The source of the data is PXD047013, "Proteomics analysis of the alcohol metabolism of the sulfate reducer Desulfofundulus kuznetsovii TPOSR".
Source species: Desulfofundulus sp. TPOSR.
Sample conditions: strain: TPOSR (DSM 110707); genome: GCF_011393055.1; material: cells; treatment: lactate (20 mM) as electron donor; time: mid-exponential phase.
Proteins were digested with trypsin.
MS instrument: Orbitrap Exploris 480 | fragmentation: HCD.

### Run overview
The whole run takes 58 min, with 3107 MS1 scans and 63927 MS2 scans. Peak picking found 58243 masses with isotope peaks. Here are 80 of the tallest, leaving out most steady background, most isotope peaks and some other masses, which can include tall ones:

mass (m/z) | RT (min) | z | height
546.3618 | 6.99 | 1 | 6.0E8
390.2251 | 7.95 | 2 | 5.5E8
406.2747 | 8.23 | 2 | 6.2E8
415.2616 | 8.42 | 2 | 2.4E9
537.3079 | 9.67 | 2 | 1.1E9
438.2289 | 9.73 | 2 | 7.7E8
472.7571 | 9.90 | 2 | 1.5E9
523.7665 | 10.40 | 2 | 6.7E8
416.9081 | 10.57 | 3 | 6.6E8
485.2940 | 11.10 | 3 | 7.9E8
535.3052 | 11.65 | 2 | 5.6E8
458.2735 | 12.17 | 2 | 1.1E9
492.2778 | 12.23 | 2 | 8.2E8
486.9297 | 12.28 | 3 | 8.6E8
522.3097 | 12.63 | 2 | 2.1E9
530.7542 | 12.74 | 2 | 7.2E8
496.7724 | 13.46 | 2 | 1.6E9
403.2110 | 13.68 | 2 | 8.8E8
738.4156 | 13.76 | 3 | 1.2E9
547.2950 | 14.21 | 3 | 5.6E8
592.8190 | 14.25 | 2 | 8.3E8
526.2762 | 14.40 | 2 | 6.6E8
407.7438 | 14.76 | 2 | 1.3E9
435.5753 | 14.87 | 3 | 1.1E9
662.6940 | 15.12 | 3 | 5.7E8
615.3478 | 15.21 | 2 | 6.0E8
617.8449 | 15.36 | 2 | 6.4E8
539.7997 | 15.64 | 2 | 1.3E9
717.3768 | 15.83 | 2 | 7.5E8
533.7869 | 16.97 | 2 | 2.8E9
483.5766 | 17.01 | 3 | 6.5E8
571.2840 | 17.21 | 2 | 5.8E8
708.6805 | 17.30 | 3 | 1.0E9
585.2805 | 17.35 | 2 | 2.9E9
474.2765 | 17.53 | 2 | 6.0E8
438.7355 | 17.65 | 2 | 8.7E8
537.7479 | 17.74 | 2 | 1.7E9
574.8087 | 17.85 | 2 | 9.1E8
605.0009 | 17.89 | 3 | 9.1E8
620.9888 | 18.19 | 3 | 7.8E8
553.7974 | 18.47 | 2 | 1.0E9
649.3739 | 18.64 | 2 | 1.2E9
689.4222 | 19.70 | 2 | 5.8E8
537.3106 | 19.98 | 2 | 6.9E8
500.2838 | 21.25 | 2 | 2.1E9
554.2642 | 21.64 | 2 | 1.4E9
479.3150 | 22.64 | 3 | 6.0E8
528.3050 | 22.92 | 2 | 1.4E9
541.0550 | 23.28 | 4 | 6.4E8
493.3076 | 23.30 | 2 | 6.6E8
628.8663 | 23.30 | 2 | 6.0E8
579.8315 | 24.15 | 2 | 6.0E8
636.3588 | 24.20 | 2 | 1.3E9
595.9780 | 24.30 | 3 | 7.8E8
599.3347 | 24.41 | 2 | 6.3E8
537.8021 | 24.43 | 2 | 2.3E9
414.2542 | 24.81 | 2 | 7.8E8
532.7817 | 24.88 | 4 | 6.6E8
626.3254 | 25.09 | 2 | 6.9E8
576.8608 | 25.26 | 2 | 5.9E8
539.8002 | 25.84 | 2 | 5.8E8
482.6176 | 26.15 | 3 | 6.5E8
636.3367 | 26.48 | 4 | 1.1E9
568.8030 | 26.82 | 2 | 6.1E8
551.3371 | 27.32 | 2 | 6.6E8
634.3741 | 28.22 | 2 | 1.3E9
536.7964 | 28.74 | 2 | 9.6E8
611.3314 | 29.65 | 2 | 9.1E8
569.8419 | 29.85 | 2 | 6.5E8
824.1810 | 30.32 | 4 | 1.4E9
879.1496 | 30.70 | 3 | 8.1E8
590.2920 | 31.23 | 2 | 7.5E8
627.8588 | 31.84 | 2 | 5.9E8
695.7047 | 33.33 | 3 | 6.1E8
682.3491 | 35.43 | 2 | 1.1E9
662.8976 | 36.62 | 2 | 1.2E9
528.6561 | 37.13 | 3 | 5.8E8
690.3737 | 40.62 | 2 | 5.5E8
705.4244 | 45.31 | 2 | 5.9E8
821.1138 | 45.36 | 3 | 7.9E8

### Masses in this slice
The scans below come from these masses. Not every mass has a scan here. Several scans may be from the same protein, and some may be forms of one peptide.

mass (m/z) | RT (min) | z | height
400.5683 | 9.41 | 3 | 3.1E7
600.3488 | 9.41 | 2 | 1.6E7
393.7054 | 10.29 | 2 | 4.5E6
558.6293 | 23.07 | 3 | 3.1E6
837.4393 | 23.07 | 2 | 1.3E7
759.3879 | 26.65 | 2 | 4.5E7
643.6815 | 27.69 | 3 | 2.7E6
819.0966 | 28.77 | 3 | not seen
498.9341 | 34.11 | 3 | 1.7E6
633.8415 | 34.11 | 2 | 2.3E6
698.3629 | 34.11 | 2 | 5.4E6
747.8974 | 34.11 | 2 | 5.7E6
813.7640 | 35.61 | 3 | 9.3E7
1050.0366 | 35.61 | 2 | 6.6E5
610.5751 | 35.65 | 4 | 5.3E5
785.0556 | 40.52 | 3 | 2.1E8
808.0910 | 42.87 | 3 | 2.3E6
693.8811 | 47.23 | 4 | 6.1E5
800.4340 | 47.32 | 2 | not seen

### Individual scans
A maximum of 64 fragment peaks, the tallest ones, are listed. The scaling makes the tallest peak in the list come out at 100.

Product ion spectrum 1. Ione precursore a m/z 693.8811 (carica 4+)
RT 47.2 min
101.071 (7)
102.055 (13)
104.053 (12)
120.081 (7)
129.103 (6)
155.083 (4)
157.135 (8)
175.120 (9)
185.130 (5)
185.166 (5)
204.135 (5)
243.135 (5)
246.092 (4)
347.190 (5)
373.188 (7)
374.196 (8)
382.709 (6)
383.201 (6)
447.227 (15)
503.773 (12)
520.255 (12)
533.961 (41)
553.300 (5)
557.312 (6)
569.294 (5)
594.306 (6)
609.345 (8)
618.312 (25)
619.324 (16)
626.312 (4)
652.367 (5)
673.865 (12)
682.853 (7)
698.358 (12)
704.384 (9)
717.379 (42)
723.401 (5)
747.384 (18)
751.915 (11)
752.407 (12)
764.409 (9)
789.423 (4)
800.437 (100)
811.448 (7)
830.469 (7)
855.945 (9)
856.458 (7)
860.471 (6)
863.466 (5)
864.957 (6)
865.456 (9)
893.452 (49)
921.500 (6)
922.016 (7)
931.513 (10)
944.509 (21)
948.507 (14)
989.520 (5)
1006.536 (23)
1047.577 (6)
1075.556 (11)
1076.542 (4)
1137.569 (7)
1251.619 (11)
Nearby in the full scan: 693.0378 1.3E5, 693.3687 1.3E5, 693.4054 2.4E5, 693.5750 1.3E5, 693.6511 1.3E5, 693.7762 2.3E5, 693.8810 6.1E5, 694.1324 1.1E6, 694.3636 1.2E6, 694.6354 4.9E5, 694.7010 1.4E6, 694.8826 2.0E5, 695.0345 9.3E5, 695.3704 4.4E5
Explained peaks:
y1 +R	175.120
y6	698.358
y7 +I	811.448
y8 +H	948.507
y9 +V	1047.577
y11 2+ +GL	609.345
y12 2+ +E	673.865
y13 2+ +V	723.401
y14 2+ +G	751.915
y15 2+ +P	800.437
y15 3+	533.961
y16 2+ +E	864.957
y17 2+ +L	921.500
y24 3+	863.466
b2 +LA	185.130
b6	557.312
b7 +F	704.384
b9 +VQ	931.513
y5-NH3	594.306
y16-H2O 2+	855.945
y16-NH3 2+	856.458
a2	157.135
int PG	155.083
int LE	243.135
int APFG	373.188
int PFGAF	520.255
int PGVEGL	553.300
int PFGAFV	619.324
imm. Q	101.071
imm. E	102.055
imm. F	120.081
y16 2+ iso1	865.456
First choice: LAPFGAFVQLEPGVEGLVHISHLADR (very high)
Probably mixed in: RPEPNVAEIMNIVGDIEGK, 3+, precursor 694.37. Ions: y2 204.135, y6 618.312, y7 717.379, b7 764.409, y8 830.469, b8 893.452, y9 944.509, b9 1006.536, y10 1075.556, b11 1251.619

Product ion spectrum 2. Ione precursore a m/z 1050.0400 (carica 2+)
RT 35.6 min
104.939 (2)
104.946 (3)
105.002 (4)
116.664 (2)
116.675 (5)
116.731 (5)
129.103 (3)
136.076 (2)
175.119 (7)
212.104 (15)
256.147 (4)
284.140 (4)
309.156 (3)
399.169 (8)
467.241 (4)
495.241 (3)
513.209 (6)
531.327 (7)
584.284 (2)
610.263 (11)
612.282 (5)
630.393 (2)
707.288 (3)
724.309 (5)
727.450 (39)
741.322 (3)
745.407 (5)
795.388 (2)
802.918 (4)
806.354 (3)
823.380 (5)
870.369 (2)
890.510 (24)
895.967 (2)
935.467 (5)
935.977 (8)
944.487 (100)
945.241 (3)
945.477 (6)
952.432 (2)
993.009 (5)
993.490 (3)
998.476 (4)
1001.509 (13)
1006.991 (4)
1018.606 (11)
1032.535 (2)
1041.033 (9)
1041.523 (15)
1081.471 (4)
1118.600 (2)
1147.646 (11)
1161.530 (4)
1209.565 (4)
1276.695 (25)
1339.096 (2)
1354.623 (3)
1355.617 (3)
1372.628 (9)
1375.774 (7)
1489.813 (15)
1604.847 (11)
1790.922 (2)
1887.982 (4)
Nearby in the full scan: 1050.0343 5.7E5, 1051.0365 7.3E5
Explained peaks:
y1 +R	175.119
y5	531.327
y6 +V	630.393
y7 +P	727.450
y8 +Y	890.510
y9 +K	1018.606
y10 +E	1147.646
y11 +E	1276.695
y12 +V	1375.774
y13 +N	1489.813
y13 2+	745.407
y14 +D	1604.847
y14 2+	802.918
y15 +W	1790.922
y15 2+	895.967
y16 +P	1887.982
y16 2+	944.487
y17 2+ +N	1001.509
b2 +PN	212.104
b3 +P	309.156
b4 +W	495.241
b5 +D	610.263
b6 +N	724.309
b7 +V	823.380
b8 +E	952.432
b9 +E	1081.471
b10 +K	1209.565
b11 +Y	1372.628
y16-H2O 2+	935.467
y16-NH3 2+	935.977
y17-NH3 2+	993.009
b6-NH3	707.288
b7-NH3	806.354
b11-H2O	1354.623
b11-NH3	1355.617
a4	467.241
prec-H2O 2+	1041.033
prec-NH3 2+	1041.523
int PW-CO	256.147
int PW	284.140
int PWD	399.169
int NPWD	513.209
int PWDNV	612.282
int PWDNVE	741.322
imm. Y	136.076
First choice: PNPWDNVEEKYPVGSIVR (very high)

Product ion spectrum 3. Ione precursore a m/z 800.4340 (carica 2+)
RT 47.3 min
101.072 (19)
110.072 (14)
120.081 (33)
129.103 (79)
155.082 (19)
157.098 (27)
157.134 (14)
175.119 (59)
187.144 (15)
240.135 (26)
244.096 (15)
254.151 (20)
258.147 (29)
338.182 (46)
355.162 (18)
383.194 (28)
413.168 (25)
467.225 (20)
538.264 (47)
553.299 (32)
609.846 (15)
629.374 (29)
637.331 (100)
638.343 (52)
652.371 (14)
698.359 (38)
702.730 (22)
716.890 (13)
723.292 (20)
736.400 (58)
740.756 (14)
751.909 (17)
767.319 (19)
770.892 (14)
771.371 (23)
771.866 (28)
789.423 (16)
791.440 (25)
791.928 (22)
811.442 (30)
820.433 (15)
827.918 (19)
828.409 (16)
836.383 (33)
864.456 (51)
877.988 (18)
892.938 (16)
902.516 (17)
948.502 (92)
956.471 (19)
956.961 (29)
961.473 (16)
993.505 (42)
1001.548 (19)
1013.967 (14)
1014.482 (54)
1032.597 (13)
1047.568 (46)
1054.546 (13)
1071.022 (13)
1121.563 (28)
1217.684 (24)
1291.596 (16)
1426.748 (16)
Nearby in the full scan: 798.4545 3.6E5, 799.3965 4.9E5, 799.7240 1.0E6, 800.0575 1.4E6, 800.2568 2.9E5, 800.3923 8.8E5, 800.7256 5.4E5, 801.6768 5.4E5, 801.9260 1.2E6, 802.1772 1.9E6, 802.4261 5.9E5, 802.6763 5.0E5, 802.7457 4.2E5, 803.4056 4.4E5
Compared with scan 1, this peptide measures about 1172.64 Da lighter. The peaks in common include scan 1's y1, y6, y7, y8, y9 and y14 2+.
Explained peaks:
y1 +R	175.119
y6	698.359
y7 +I	811.442
y8 +H	948.502
y9 +V	1047.568
y11 +GL	1217.684
y14 2+ +GVE	751.909
b2 +PG	155.082
b3 +V	254.151
b4 +E	383.194
b6 +GL	553.299
b7 +V	652.371
b8 +H	789.423
b9 +I	902.516
prec-H2O 2+	791.440
prec-NH3 2+	791.928
int HIS	338.182
imm. H	110.072
First choice: PGVEGLVHISHLADR (very high)

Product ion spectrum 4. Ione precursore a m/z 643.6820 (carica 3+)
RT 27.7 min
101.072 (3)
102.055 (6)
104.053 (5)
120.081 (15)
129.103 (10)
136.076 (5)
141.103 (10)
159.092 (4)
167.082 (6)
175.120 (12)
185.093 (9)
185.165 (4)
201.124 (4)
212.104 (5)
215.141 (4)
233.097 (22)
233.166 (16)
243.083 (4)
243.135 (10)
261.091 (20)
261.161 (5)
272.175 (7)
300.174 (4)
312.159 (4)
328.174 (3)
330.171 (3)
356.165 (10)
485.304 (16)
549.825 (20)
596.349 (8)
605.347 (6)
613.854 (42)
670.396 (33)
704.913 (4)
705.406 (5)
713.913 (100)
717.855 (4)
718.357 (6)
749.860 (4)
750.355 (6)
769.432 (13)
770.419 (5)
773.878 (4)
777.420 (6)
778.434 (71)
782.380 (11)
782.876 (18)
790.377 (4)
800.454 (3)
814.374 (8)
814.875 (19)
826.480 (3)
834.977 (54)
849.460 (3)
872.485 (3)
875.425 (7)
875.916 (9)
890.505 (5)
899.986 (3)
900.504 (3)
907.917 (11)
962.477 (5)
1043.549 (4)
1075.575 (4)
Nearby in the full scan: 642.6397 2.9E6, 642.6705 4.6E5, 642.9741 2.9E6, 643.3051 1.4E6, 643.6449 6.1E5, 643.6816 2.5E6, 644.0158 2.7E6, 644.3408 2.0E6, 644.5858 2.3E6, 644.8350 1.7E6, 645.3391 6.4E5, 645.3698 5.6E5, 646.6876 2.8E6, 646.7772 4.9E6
Explained peaks:
y1 +R	175.120
y9 2+	485.304
y10 2+ +E	549.825
y11 2+ +Q	613.854
y12 2+ +L	670.396
y13 2+ +S	713.913
y14 2+ +E	778.434
y15 2+ +L	834.977
y16 2+ +M	900.504
b2 +EM	261.091
y11-NH3 2+	605.347
y13-H2O 2+	704.913
y13-NH3 2+	705.406
y14-H2O 2+	769.432
b2-H2O	243.083
b3-H2O	356.165
b7-NH3	814.374
a1	102.055
a2	233.097
int SL	201.124
int LE-CO	215.141
int LE	243.135
imm. Q	101.072
imm. M	104.053
First choice: EMLESLQEGQVVRGVVR (very high)

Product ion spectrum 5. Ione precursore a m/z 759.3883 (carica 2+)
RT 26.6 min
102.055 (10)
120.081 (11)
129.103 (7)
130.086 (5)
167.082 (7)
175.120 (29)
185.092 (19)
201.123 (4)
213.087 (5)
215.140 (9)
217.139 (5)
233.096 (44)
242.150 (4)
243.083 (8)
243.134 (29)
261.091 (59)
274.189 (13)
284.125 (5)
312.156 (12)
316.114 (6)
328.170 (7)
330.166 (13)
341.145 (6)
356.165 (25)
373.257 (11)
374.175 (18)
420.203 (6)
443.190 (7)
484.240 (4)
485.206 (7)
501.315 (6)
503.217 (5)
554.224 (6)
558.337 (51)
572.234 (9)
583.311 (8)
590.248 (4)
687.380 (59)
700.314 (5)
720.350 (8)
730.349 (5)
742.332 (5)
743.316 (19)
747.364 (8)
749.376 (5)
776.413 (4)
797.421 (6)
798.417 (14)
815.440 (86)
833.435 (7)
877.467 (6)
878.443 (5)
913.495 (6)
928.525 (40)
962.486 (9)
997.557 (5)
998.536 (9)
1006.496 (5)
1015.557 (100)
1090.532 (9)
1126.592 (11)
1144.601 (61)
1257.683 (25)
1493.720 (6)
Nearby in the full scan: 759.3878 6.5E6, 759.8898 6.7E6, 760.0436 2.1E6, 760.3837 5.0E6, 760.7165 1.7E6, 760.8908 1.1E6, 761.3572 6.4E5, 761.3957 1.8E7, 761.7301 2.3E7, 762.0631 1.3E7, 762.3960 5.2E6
Explained peaks:
y1 +R	175.120
y2 +V	274.189
y3 +V	373.257
y4 +Q	501.315
y5 +G	558.337
y6 +E	687.380
y7 +Q	815.440
y8 +L	928.525
y9 +S	1015.557
y10 +E	1144.601
y11 +L	1257.683
b2 +EM	261.091
b3 +L	374.175
b4 +E	503.217
b5 +S	590.248
y7-H2O	797.421
y7-NH3	798.417
y9-NH3	998.536
y10-H2O	1126.592
b2-H2O	243.083
b3-H2O	356.165
b4-H2O	485.206
b5-H2O	572.234
a1	102.055
a2	233.096
int SL	201.123
int LE-CO	215.140
int LQ	242.150
int LE	243.134
int LES-H2O	312.156
int LES	330.166
int QEGQ	443.190
First choice: EMLESLQEGQVVR (very high)

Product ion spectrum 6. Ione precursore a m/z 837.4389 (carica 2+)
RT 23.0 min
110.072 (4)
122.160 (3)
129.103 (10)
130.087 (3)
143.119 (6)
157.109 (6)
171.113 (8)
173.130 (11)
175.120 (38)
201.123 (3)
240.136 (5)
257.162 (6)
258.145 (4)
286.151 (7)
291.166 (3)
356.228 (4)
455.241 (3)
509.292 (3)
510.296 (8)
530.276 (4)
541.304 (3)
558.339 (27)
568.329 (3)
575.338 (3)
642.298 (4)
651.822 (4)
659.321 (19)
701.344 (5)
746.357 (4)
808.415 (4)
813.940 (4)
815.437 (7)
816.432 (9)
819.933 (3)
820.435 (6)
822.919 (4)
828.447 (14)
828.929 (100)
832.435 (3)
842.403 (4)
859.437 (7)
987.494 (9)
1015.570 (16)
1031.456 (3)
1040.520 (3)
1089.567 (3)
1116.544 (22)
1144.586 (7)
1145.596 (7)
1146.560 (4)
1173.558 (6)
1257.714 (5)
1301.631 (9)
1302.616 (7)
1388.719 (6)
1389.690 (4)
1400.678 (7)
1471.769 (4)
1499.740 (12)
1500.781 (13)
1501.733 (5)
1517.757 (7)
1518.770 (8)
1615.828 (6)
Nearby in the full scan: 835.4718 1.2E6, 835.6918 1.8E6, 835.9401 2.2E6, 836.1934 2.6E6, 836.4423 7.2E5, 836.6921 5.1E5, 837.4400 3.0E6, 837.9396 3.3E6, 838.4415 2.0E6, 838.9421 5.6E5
Compared with scan 5, this peptide measures about 156.10 Da heavier. The peaks in common include scan 5's y1, y5, y7, y9 and y10. Shifted by that mass: that scan's b3 to 530.276 (b4 here), b4 to 659.321 (b5 here), b5 to 746.357 (b6 here).
Explained peaks:
y1 +R	175.120
y5	558.339
y7 +QE	815.437
y9 +SL	1015.570
y10 +E	1144.586
y12 +ML	1388.719
y13 +E	1517.757
b2 +RE	286.151
b4 +ML	530.276
b5 +E	659.321
b6 +S	746.357
b7 +L	859.437
b8 +Q	987.494
b9 +E	1116.544
b10 +G	1173.558
b11 +Q	1301.631
b12 +V	1400.678
b13 +V	1499.740
y1-H2O	157.109
y2-NH3	257.162
y3-NH3	356.228
y5-NH3	541.304
b5-NH3	642.298
b7-NH3	842.403
a13	1471.769
prec-NH3 2+	828.929
int SL-CO	173.130
int SL	201.123
y10 iso1	1145.596
y13 iso1	1518.770
First choice: REMLESLQEGQVVR (very high)

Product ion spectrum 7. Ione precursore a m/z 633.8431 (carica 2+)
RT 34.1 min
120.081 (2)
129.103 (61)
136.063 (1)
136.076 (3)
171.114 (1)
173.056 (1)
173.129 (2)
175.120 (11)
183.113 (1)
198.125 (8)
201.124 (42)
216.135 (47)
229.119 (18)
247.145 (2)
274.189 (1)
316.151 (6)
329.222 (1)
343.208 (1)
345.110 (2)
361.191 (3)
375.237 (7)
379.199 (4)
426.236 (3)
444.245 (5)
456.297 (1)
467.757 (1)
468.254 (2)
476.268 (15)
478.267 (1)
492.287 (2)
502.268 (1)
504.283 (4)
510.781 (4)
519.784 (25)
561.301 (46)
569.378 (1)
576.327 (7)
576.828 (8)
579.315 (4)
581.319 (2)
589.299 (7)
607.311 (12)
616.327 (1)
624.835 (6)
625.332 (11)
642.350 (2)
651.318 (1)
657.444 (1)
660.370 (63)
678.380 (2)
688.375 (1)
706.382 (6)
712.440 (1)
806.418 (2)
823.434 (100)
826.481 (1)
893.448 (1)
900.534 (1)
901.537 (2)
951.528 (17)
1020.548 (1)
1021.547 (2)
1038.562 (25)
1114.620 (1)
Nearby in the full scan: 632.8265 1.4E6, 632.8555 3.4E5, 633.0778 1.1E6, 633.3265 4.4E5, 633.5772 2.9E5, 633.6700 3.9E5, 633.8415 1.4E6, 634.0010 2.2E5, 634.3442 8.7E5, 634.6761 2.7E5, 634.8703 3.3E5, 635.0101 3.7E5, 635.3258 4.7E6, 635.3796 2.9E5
Explained peaks:
y1 +R	175.120
y2 +V	274.189
y3 +T	375.237
y4 +E	504.283
y5 +G	561.301
y6 +V	660.370
y7 +Y	823.434
y8 +K	951.528
y8 2+	476.268
y9 +S	1038.562
y9 2+	519.784
y10 2+ +L	576.327
b2 +DL	229.119
b3 +S	316.151
b4 +K	444.245
b5 +Y	607.311
b6 +V	706.382
y8-NH3 2+	467.757
y9-H2O	1020.548
y9-H2O 2+	510.781
b4-H2O	426.236
b5-H2O	589.299
b6-H2O	688.375
a2	201.124
a5	579.315
a6	678.380
prec-H2O 2+	624.835
prec-NH3 2+	625.332
int SK-H2O	198.125
int SK	216.135
int LSK	329.222
int SKY-H2O	361.191
int SKY	379.199
int SKYV	478.267
int LSKY	492.287
imm. Y	136.076
y10 2+ iso1	576.828
First choice: DLSKYVGETVR (very high)

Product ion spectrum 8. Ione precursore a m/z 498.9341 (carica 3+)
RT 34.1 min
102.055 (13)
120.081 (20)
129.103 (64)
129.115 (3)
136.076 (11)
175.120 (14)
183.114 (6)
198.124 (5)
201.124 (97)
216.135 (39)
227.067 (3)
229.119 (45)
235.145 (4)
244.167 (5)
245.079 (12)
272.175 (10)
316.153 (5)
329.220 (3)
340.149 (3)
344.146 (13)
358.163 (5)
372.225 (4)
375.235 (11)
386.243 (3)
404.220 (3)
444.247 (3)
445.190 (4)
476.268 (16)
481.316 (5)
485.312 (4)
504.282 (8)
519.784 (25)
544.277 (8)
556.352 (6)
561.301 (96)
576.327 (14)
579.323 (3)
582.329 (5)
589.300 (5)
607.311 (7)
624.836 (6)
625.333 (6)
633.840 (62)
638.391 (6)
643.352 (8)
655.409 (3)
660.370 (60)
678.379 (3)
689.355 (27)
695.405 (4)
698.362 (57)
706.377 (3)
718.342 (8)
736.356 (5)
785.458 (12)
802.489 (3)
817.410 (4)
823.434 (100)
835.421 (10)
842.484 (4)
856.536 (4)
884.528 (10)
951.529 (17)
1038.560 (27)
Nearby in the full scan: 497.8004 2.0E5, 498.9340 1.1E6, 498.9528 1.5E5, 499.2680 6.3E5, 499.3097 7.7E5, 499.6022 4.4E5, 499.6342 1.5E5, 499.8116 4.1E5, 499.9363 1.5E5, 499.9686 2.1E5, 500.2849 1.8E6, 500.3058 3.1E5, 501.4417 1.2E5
Relative to scan 7, this peptide measures about 228.11 Da heavier. The two peak together, so the shorter may have broken off the longer in the ion source. Shared peaks include scan 7's y5, y6, y7, y8, y8 2+, y9, y9 2+ and y10 2+. Shifted by that mass: scan 7's b5 to 835.421 (b7 here).
Explained peaks:
y1 +R	175.120
y3 +TV	375.235
y4 +E	504.282
y5 +G	561.301
y6 +V	660.370
y7 +Y	823.434
y8 +K	951.529
y8 2+	476.268
y9 +S	1038.560
y9 2+	519.784
y10 2+ +L	576.327
y11 2+ +D	633.840
y12 2+ +E	698.362
b2 +VE	229.119
b3 +D	344.146
b7	835.421
y5-NH3	544.277
y11-H2O 2+	624.836
y11-NH3 2+	625.333
y12-H2O 2+	689.355
b7-H2O	817.410
a2	201.124
a3	316.153
int SK-H2O	198.124
int SK	216.135
int ED-H2O	227.067
int ED	245.079
int LSK	329.220
int EDL-H2O	340.149
int EDL	358.163
int DLSK	444.247
imm. E	102.055
imm. R	129.115
imm. Y	136.076
First choice: VEDLSKYVGETVR (very high)

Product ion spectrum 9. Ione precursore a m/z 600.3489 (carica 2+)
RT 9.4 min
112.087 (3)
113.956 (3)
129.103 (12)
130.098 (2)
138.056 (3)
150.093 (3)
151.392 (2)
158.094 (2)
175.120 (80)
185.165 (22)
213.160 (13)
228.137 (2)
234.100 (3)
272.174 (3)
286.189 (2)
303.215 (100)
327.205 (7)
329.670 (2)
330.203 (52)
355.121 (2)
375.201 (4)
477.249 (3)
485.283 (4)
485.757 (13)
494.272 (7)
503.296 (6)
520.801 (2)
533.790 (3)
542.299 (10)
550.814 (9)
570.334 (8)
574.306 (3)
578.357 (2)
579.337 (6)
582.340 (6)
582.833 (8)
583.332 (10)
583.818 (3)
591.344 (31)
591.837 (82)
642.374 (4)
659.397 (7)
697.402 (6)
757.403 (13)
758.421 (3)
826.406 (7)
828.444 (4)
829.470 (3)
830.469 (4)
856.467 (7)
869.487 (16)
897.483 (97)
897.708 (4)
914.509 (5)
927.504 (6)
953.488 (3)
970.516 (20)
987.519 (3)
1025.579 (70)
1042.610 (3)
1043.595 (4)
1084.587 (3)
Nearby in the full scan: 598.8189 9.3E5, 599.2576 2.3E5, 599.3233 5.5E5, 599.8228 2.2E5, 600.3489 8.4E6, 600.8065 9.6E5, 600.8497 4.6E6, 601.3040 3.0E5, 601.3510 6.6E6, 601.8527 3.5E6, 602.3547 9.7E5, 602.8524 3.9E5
Explained peaks:
y1 +R	175.120
y2 +K	303.215
y4 +AE	503.296
y5 +R	659.397
y5 2+	330.203
y8 2+ +NVD	494.272
y9 2+ +L	550.814
b2 +VL	213.160
b3 +N	327.205
b6 +VDR	697.402
b8 +AE	897.483
b9 +K	1025.579
y1-NH3	158.094
y2-NH3	286.189
y4-H2O	485.283
y5-NH3	642.374
y6-NH3	757.403
y7-NH3	856.467
y8-NH3	970.516
y8-NH3 2+	485.757
y9-NH3 2+	542.299
a2	185.165
a8	869.487
prec-H2O 2+	591.344
prec-NH3 2+	591.837
int LN	228.137
imm. R-NH3	112.087
First choice: VLNVDRAEKR (very high)

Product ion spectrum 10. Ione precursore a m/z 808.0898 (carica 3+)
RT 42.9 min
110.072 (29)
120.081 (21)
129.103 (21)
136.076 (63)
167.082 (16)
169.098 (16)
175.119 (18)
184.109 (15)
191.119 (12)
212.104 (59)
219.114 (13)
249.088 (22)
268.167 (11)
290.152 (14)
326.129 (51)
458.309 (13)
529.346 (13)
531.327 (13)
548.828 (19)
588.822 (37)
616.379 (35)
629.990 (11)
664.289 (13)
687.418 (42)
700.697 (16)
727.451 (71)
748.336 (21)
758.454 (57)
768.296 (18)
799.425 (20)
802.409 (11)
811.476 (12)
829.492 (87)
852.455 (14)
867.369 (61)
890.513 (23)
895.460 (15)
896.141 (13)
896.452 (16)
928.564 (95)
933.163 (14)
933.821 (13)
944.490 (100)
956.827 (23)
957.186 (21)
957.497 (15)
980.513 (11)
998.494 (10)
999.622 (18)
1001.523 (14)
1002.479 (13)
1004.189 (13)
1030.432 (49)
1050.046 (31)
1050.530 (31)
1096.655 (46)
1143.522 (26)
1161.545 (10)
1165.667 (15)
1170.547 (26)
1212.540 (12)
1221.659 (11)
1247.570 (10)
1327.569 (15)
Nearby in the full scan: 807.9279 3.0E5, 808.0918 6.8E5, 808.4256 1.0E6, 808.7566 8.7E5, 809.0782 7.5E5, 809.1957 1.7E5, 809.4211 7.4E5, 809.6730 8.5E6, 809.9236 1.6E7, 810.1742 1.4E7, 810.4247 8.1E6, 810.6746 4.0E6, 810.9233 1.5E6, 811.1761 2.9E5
Compared with scan 2, the neutral mass is about 323.18 Da heavier. Shared peaks include that scan's y1, y5, y7, y8, y16 2+ and y17 2+.
Explained peaks:
y1 +R	175.119
y5	531.327
y7 +PV	727.451
y8 +Y	890.513
y16 2+	944.490
y17 2+ +N	1001.523
y18 2+ +P	1050.046
prec-NH3 3+	802.409
imm. Y	136.076
First choice: (pyro)-QVLPNPWDNVEEKYPVGSIVR (high)

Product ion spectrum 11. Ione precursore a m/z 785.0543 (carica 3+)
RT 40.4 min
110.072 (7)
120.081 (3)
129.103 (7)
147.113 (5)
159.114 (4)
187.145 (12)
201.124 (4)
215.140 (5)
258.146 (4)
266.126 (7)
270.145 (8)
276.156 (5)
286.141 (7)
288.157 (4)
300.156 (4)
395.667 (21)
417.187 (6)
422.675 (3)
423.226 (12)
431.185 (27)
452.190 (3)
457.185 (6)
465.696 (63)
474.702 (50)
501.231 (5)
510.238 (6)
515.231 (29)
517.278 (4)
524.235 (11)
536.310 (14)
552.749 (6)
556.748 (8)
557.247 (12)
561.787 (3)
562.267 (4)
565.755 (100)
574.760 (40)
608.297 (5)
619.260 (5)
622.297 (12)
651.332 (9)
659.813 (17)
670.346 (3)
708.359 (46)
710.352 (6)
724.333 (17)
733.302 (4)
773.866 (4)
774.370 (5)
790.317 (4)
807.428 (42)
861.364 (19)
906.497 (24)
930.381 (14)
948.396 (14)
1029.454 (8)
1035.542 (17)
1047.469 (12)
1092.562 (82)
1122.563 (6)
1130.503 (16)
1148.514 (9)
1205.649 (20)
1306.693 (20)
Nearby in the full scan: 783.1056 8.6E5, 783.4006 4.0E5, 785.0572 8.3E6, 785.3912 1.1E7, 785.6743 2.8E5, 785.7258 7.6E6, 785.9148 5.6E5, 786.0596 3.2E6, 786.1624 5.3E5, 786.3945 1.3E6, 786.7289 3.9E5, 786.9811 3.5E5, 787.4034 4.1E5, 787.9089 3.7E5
Explained peaks: no assignments
First choice: no reliable match

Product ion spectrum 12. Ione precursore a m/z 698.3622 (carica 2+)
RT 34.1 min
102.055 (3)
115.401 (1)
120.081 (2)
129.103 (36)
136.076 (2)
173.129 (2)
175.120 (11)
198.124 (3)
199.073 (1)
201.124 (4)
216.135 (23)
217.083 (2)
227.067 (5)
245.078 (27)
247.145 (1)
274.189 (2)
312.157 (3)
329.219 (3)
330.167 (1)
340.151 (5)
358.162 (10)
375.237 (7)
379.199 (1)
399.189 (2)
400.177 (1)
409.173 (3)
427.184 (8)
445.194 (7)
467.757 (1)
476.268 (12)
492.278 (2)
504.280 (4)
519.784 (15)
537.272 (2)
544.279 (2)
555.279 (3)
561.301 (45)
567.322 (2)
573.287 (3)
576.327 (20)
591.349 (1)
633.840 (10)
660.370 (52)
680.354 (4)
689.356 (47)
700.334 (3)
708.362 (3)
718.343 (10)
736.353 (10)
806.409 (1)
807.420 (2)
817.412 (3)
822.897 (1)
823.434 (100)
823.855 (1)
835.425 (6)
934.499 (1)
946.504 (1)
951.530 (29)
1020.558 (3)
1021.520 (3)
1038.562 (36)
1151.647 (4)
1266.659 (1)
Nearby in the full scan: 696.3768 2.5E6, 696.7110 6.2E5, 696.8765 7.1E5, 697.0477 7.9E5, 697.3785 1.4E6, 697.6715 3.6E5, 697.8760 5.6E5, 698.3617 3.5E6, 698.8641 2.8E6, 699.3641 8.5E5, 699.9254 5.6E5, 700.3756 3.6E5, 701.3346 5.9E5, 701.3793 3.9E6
Compared with scan 8, the neutral mass is about 99.07 Da lighter. The two peak together, so the shorter may have broken off the longer in the ion source. Recurring here: that scan's y6, y7, y8, y8 2+, y9, y9 2+, y10 2+ and y11 2+. Shifted by that mass: that scan's b3 to 245.078 (b2 here), b7 to 736.353 (b6 here).
Explained peaks:
y1 +R	175.120
y2 +V	274.189
y3 +T	375.237
y4 +E	504.280
y5 +G	561.301
y6 +V	660.370
y7 +Y	823.434
y8 +K	951.530
y8 2+	476.268
y9 +S	1038.562
y9 2+	519.784
y10 +L	1151.647
y10 2+	576.327
y11 2+ +D	633.840
b2 +ED	245.078
b3 +L	358.162
b4 +S	445.194
b5 +K	573.287
b6 +Y	736.353
b7 +V	835.425
y5-NH3	544.279
y7-NH3	806.409
y8-NH3	934.499
y8-NH3 2+	467.757
y9-H2O	1020.558
y10-H2O 2+	567.322
b2-H2O	227.067
b3-H2O	340.151
b4-H2O	427.184
b5-H2O	555.279
b6-H2O	718.343
b7-H2O	817.412
a1	102.055
a2	217.083
a3	330.167
a6	708.362
prec-H2O 2+	689.356
int LS-CO	173.129
int SK-H2O	198.124
int LS	201.124
int SK	216.135
int LSK	329.219
int SKY	379.199
imm. Y	136.076
First choice: EDLSKYVGETVR (very high)

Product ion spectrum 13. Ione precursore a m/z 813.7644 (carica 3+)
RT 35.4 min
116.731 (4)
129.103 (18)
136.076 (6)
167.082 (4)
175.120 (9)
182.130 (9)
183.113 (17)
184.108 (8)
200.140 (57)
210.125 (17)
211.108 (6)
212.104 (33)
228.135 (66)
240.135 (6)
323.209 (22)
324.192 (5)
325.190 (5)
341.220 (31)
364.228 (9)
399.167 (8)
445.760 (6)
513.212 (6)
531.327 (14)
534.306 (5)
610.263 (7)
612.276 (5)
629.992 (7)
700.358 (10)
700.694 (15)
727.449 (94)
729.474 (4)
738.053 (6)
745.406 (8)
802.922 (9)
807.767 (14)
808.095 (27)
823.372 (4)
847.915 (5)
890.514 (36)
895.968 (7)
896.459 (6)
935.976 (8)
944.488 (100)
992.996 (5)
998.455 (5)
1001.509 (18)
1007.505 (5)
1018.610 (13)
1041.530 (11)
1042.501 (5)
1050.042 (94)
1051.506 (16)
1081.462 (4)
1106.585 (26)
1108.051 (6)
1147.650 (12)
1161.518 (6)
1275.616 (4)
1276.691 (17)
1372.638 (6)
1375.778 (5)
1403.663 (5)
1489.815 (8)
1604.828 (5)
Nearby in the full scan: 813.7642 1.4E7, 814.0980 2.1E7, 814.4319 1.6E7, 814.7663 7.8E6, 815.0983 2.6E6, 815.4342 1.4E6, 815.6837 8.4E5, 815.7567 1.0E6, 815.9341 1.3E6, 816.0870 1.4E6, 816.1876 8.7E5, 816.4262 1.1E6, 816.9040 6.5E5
Relative to scan 10, the neutral mass is about 17.02 Da heavier. Recurring here: scan 10's y1, y5, y7, y8, y16 2+, y17 2+ and y18 2+.
Explained peaks:
y1 +R	175.120
y5	531.327
y7 +PV	727.449
y7 2+	364.228
y8 +Y	890.514
y8 2+	445.760
y9 +K	1018.610
y10 +E	1147.650
y11 +E	1276.691
y13 +NV	1489.815
y13 2+	745.406
y14 +D	1604.828
y14 2+	802.922
y15 2+ +W	895.968
y16 2+ +P	944.488
y17 2+ +N	1001.509
y18 2+ +P	1050.042
y18 3+	700.358
y19 2+ +L	1106.585
y19 3+	738.053
b2 +QV	228.135
b3 +L	341.220
y16-NH3 2+	935.976
y17-NH3 2+	992.996
y18-NH3 2+	1041.530
b2-H2O	210.125
b2-NH3	211.108
b3-H2O	323.209
b3-NH3	324.192
b5-H2O	534.306
b11-NH3	1275.616
b12-H2O	1403.663
b14-H2O 2+	847.915
a2	200.140
prec-H2O 3+	807.767
prec-NH3 3+	808.095
int PN-CO	184.108
int PN	212.104
int LPN	325.190
int PWD	399.167
int NPWD	513.212
int PNPWD	610.263
int PWDNV	612.276
imm. Y	136.076
y18 3+ iso1	700.694
First choice: QVLPNPWDNVEEKYPVGSIVR (very high)

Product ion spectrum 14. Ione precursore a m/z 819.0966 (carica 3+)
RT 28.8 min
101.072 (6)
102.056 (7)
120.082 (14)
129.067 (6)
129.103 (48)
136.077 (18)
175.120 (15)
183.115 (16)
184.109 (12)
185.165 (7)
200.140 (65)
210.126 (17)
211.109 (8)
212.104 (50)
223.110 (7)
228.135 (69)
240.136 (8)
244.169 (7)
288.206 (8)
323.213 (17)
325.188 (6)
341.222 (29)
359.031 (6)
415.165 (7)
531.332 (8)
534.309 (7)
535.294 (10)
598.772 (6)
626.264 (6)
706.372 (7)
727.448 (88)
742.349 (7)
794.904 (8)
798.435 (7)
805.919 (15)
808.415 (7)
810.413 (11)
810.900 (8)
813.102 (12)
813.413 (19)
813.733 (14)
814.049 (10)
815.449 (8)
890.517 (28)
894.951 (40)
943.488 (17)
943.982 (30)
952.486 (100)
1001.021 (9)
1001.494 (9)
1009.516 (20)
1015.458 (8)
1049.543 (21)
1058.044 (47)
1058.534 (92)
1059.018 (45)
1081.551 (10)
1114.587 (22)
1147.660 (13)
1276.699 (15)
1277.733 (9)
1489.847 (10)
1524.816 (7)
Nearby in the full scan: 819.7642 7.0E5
Relative to scan 13, the neutral mass is about 16.00 Da heavier. The peaks in common include scan 13's b2, b3, y1, y5, y7, y8, y10 and y11. Shifted by that mass, divided by the ion's charge: that scan's y16 2+ to 952.486, y17 2+ to 1009.516, y18 2+ to 1058.044, y19 2+ to 1114.587.
Explained peaks:
y1 +R	175.120
y5	531.332
y7 +PV	727.448
y8 +Y	890.517
y10 +EK	1147.660
y11 +E	1276.699
y16 2+	952.486
y17 2+ +N	1009.516
y18 2+ +P	1058.044
y19 2+ +L	1114.587
b2 +QV	228.135
b3 +L	341.222
y15-H2O 2+	894.951
y16-H2O 2+	943.488
y16-NH3 2+	943.982
y18-NH3 2+	1049.543
b2-H2O	210.126
b2-NH3	211.109
b3-H2O	323.213
b5-H2O	534.309
b5-NH3	535.294
a1	101.072
a2	200.140
prec-H2O 3+	813.102
prec-NH3 3+	813.413
int PN-CO	184.109
int PN	212.104
int LPN	325.188
int PW(ox)D	415.165
int PNPW(ox)D	626.264
imm. E	102.056
imm. Y	136.077
First choice: QVLPNPW(ox)DNVEEKYPVGSIVR (moderate) or QVLPNP(ox)WDNVEEKYPVGSIVR (very low)

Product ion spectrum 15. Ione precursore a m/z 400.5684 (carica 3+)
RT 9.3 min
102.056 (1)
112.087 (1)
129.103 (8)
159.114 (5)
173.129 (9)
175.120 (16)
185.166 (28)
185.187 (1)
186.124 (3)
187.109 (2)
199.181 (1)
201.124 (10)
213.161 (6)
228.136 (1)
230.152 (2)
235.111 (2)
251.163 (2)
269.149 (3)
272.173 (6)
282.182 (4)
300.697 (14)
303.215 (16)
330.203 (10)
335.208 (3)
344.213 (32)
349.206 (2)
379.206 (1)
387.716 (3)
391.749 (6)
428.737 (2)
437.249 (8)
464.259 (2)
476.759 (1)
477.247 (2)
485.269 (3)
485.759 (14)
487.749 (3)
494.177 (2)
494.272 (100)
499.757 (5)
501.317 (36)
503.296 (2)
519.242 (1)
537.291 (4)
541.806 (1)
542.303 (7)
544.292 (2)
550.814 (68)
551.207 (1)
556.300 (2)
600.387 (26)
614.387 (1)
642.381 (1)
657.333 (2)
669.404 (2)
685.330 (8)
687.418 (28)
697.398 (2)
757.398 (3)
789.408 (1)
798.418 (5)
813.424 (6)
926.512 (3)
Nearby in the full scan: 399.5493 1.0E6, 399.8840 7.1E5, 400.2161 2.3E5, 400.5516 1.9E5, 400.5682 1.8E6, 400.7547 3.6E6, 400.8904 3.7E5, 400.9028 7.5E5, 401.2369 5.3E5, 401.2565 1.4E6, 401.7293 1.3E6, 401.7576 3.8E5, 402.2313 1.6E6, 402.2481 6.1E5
The same neutral mass as scan 9, at another charge and at about the same time. Shared peaks include scan 9's b2, b6, y1, y2, y4, y5 2+, y8 2+ and y9 2+.
Explained peaks:
y1 +R	175.120
y2 +K	303.215
y4 +AE	503.296
y5 2+ +R	330.203
y6 2+ +D	387.716
y7 2+ +V	437.249
y8 2+ +N	494.272
y9 2+ +L	550.814
b2 +VL	213.161
b6	697.398
b6 2+	349.206
y6-NH3	757.398
y6-NH3 2+	379.206
y7-NH3 2+	428.737
y8-H2O 2+	485.269
y8-NH3 2+	485.759
y9-H2O 2+	541.806
y9-NH3 2+	542.303
a2	185.166
a6	669.404
int LN	228.136
imm. E	102.056
imm. R-NH3	112.087
First choice: VLNVDRAEKR (very high)

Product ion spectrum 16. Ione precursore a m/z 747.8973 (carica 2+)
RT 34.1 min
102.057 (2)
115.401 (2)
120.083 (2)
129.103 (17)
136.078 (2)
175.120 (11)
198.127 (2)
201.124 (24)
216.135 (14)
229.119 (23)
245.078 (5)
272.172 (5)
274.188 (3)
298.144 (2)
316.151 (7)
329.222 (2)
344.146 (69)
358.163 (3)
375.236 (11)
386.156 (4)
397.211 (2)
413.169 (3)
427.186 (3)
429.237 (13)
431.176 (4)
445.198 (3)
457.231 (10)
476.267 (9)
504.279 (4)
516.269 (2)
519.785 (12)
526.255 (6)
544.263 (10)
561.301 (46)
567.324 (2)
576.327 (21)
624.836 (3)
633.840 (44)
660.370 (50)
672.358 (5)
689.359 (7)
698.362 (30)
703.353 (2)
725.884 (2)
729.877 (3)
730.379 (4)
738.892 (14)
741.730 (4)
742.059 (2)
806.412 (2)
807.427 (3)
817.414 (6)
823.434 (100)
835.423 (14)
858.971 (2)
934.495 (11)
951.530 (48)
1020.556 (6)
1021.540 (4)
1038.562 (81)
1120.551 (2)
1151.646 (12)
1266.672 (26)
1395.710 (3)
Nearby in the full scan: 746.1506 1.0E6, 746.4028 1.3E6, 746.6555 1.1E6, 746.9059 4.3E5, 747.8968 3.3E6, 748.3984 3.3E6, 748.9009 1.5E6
The same neutral mass as scan 8, at another charge and at about the same time. The peaks in common include that scan's y7, y8, y8 2+, y9, y9 2+, y10 2+, y11 2+ and y12 2+.
Explained peaks:
y1 +R	175.120
y2 +V	274.188
y3 +T	375.236
y4 +E	504.279
y5 +G	561.301
y6 +V	660.370
y7 +Y	823.434
y8 +K	951.530
y8 2+	476.267
y9 +S	1038.562
y9 2+	519.785
y10 +L	1151.646
y10 2+	576.327
y11 +D	1266.672
y11 2+	633.840
y12 +E	1395.710
y12 2+	698.362
b2 +VE	229.119
b3 +D	344.146
b4 +L	457.231
b5 +S	544.263
b6 +K	672.358
b7 +Y	835.423
b8 +V	934.495
b10 +GE	1120.551
y7-NH3	806.412
y9-H2O	1020.556
y9-NH3	1021.540
y10-H2O 2+	567.324
y11-H2O 2+	624.836
y12-H2O 2+	689.359
b5-H2O	526.255
b7-H2O	817.414
a2	201.124
a3	316.151
a4	429.237
a5	516.269
a7	807.427
prec-H2O 2+	738.892
int SK	216.135
int ED	245.078
int LSK	329.222
int EDL	358.163
imm. E	102.057
imm. Y	136.078
First choice: VEDLSKYVGETVR (very high)

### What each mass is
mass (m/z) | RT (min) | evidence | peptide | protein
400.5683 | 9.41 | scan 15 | VLNVDRAEKR | ispH
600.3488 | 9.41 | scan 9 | VLNVDRAEKR | ispH
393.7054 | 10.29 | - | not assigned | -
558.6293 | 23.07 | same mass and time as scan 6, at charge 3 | REMLESLQEGQVVR | ispH
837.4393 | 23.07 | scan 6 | REMLESLQEGQVVR | ispH
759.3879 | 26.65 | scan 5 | EMLESLQEGQVVR | ispH
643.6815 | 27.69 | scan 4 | EMLESLQEGQVVRGVVR | ispH
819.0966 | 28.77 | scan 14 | QVLPNPW(ox)DNVEEKYPVGSIVR (uncertain) | ispH, if the peptide is right
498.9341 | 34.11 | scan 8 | VEDLSKYVGETVR | ispH
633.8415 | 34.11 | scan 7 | DLSKYVGETVR | ispH
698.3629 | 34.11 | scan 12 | EDLSKYVGETVR | ispH
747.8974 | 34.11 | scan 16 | VEDLSKYVGETVR | ispH
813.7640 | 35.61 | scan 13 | QVLPNPWDNVEEKYPVGSIVR | ispH
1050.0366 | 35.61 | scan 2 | PNPWDNVEEKYPVGSIVR | ispH
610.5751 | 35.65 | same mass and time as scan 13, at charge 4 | QVLPNPWDNVEEKYPVGSIVR | ispH
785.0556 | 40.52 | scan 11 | not assigned | -
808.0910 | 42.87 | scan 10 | (pyro)-QVLPNPWDNVEEKYPVGSIVR | ispH
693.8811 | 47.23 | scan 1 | LAPFGAFVQLEPGVEGLVHISHLADR | ispH
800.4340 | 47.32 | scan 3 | PGVEGLVHISHLADR | ispH

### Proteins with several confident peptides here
- Scans 1, 2, 3, 4, 5, 6, 7, 8, 9, 10, 12, 13, 15 and 16: 11 peptides of 4-hydroxy-3-methylbut-2-enyl diphosphate reductase (ispH, A0A1M6HHQ0, Desulfofundulus thermosubterraneus). These scans cover residues 467-479, 509-526, 587-607, 613-638 and 657-666 of its 709 residues. Scan 14 may belong here too.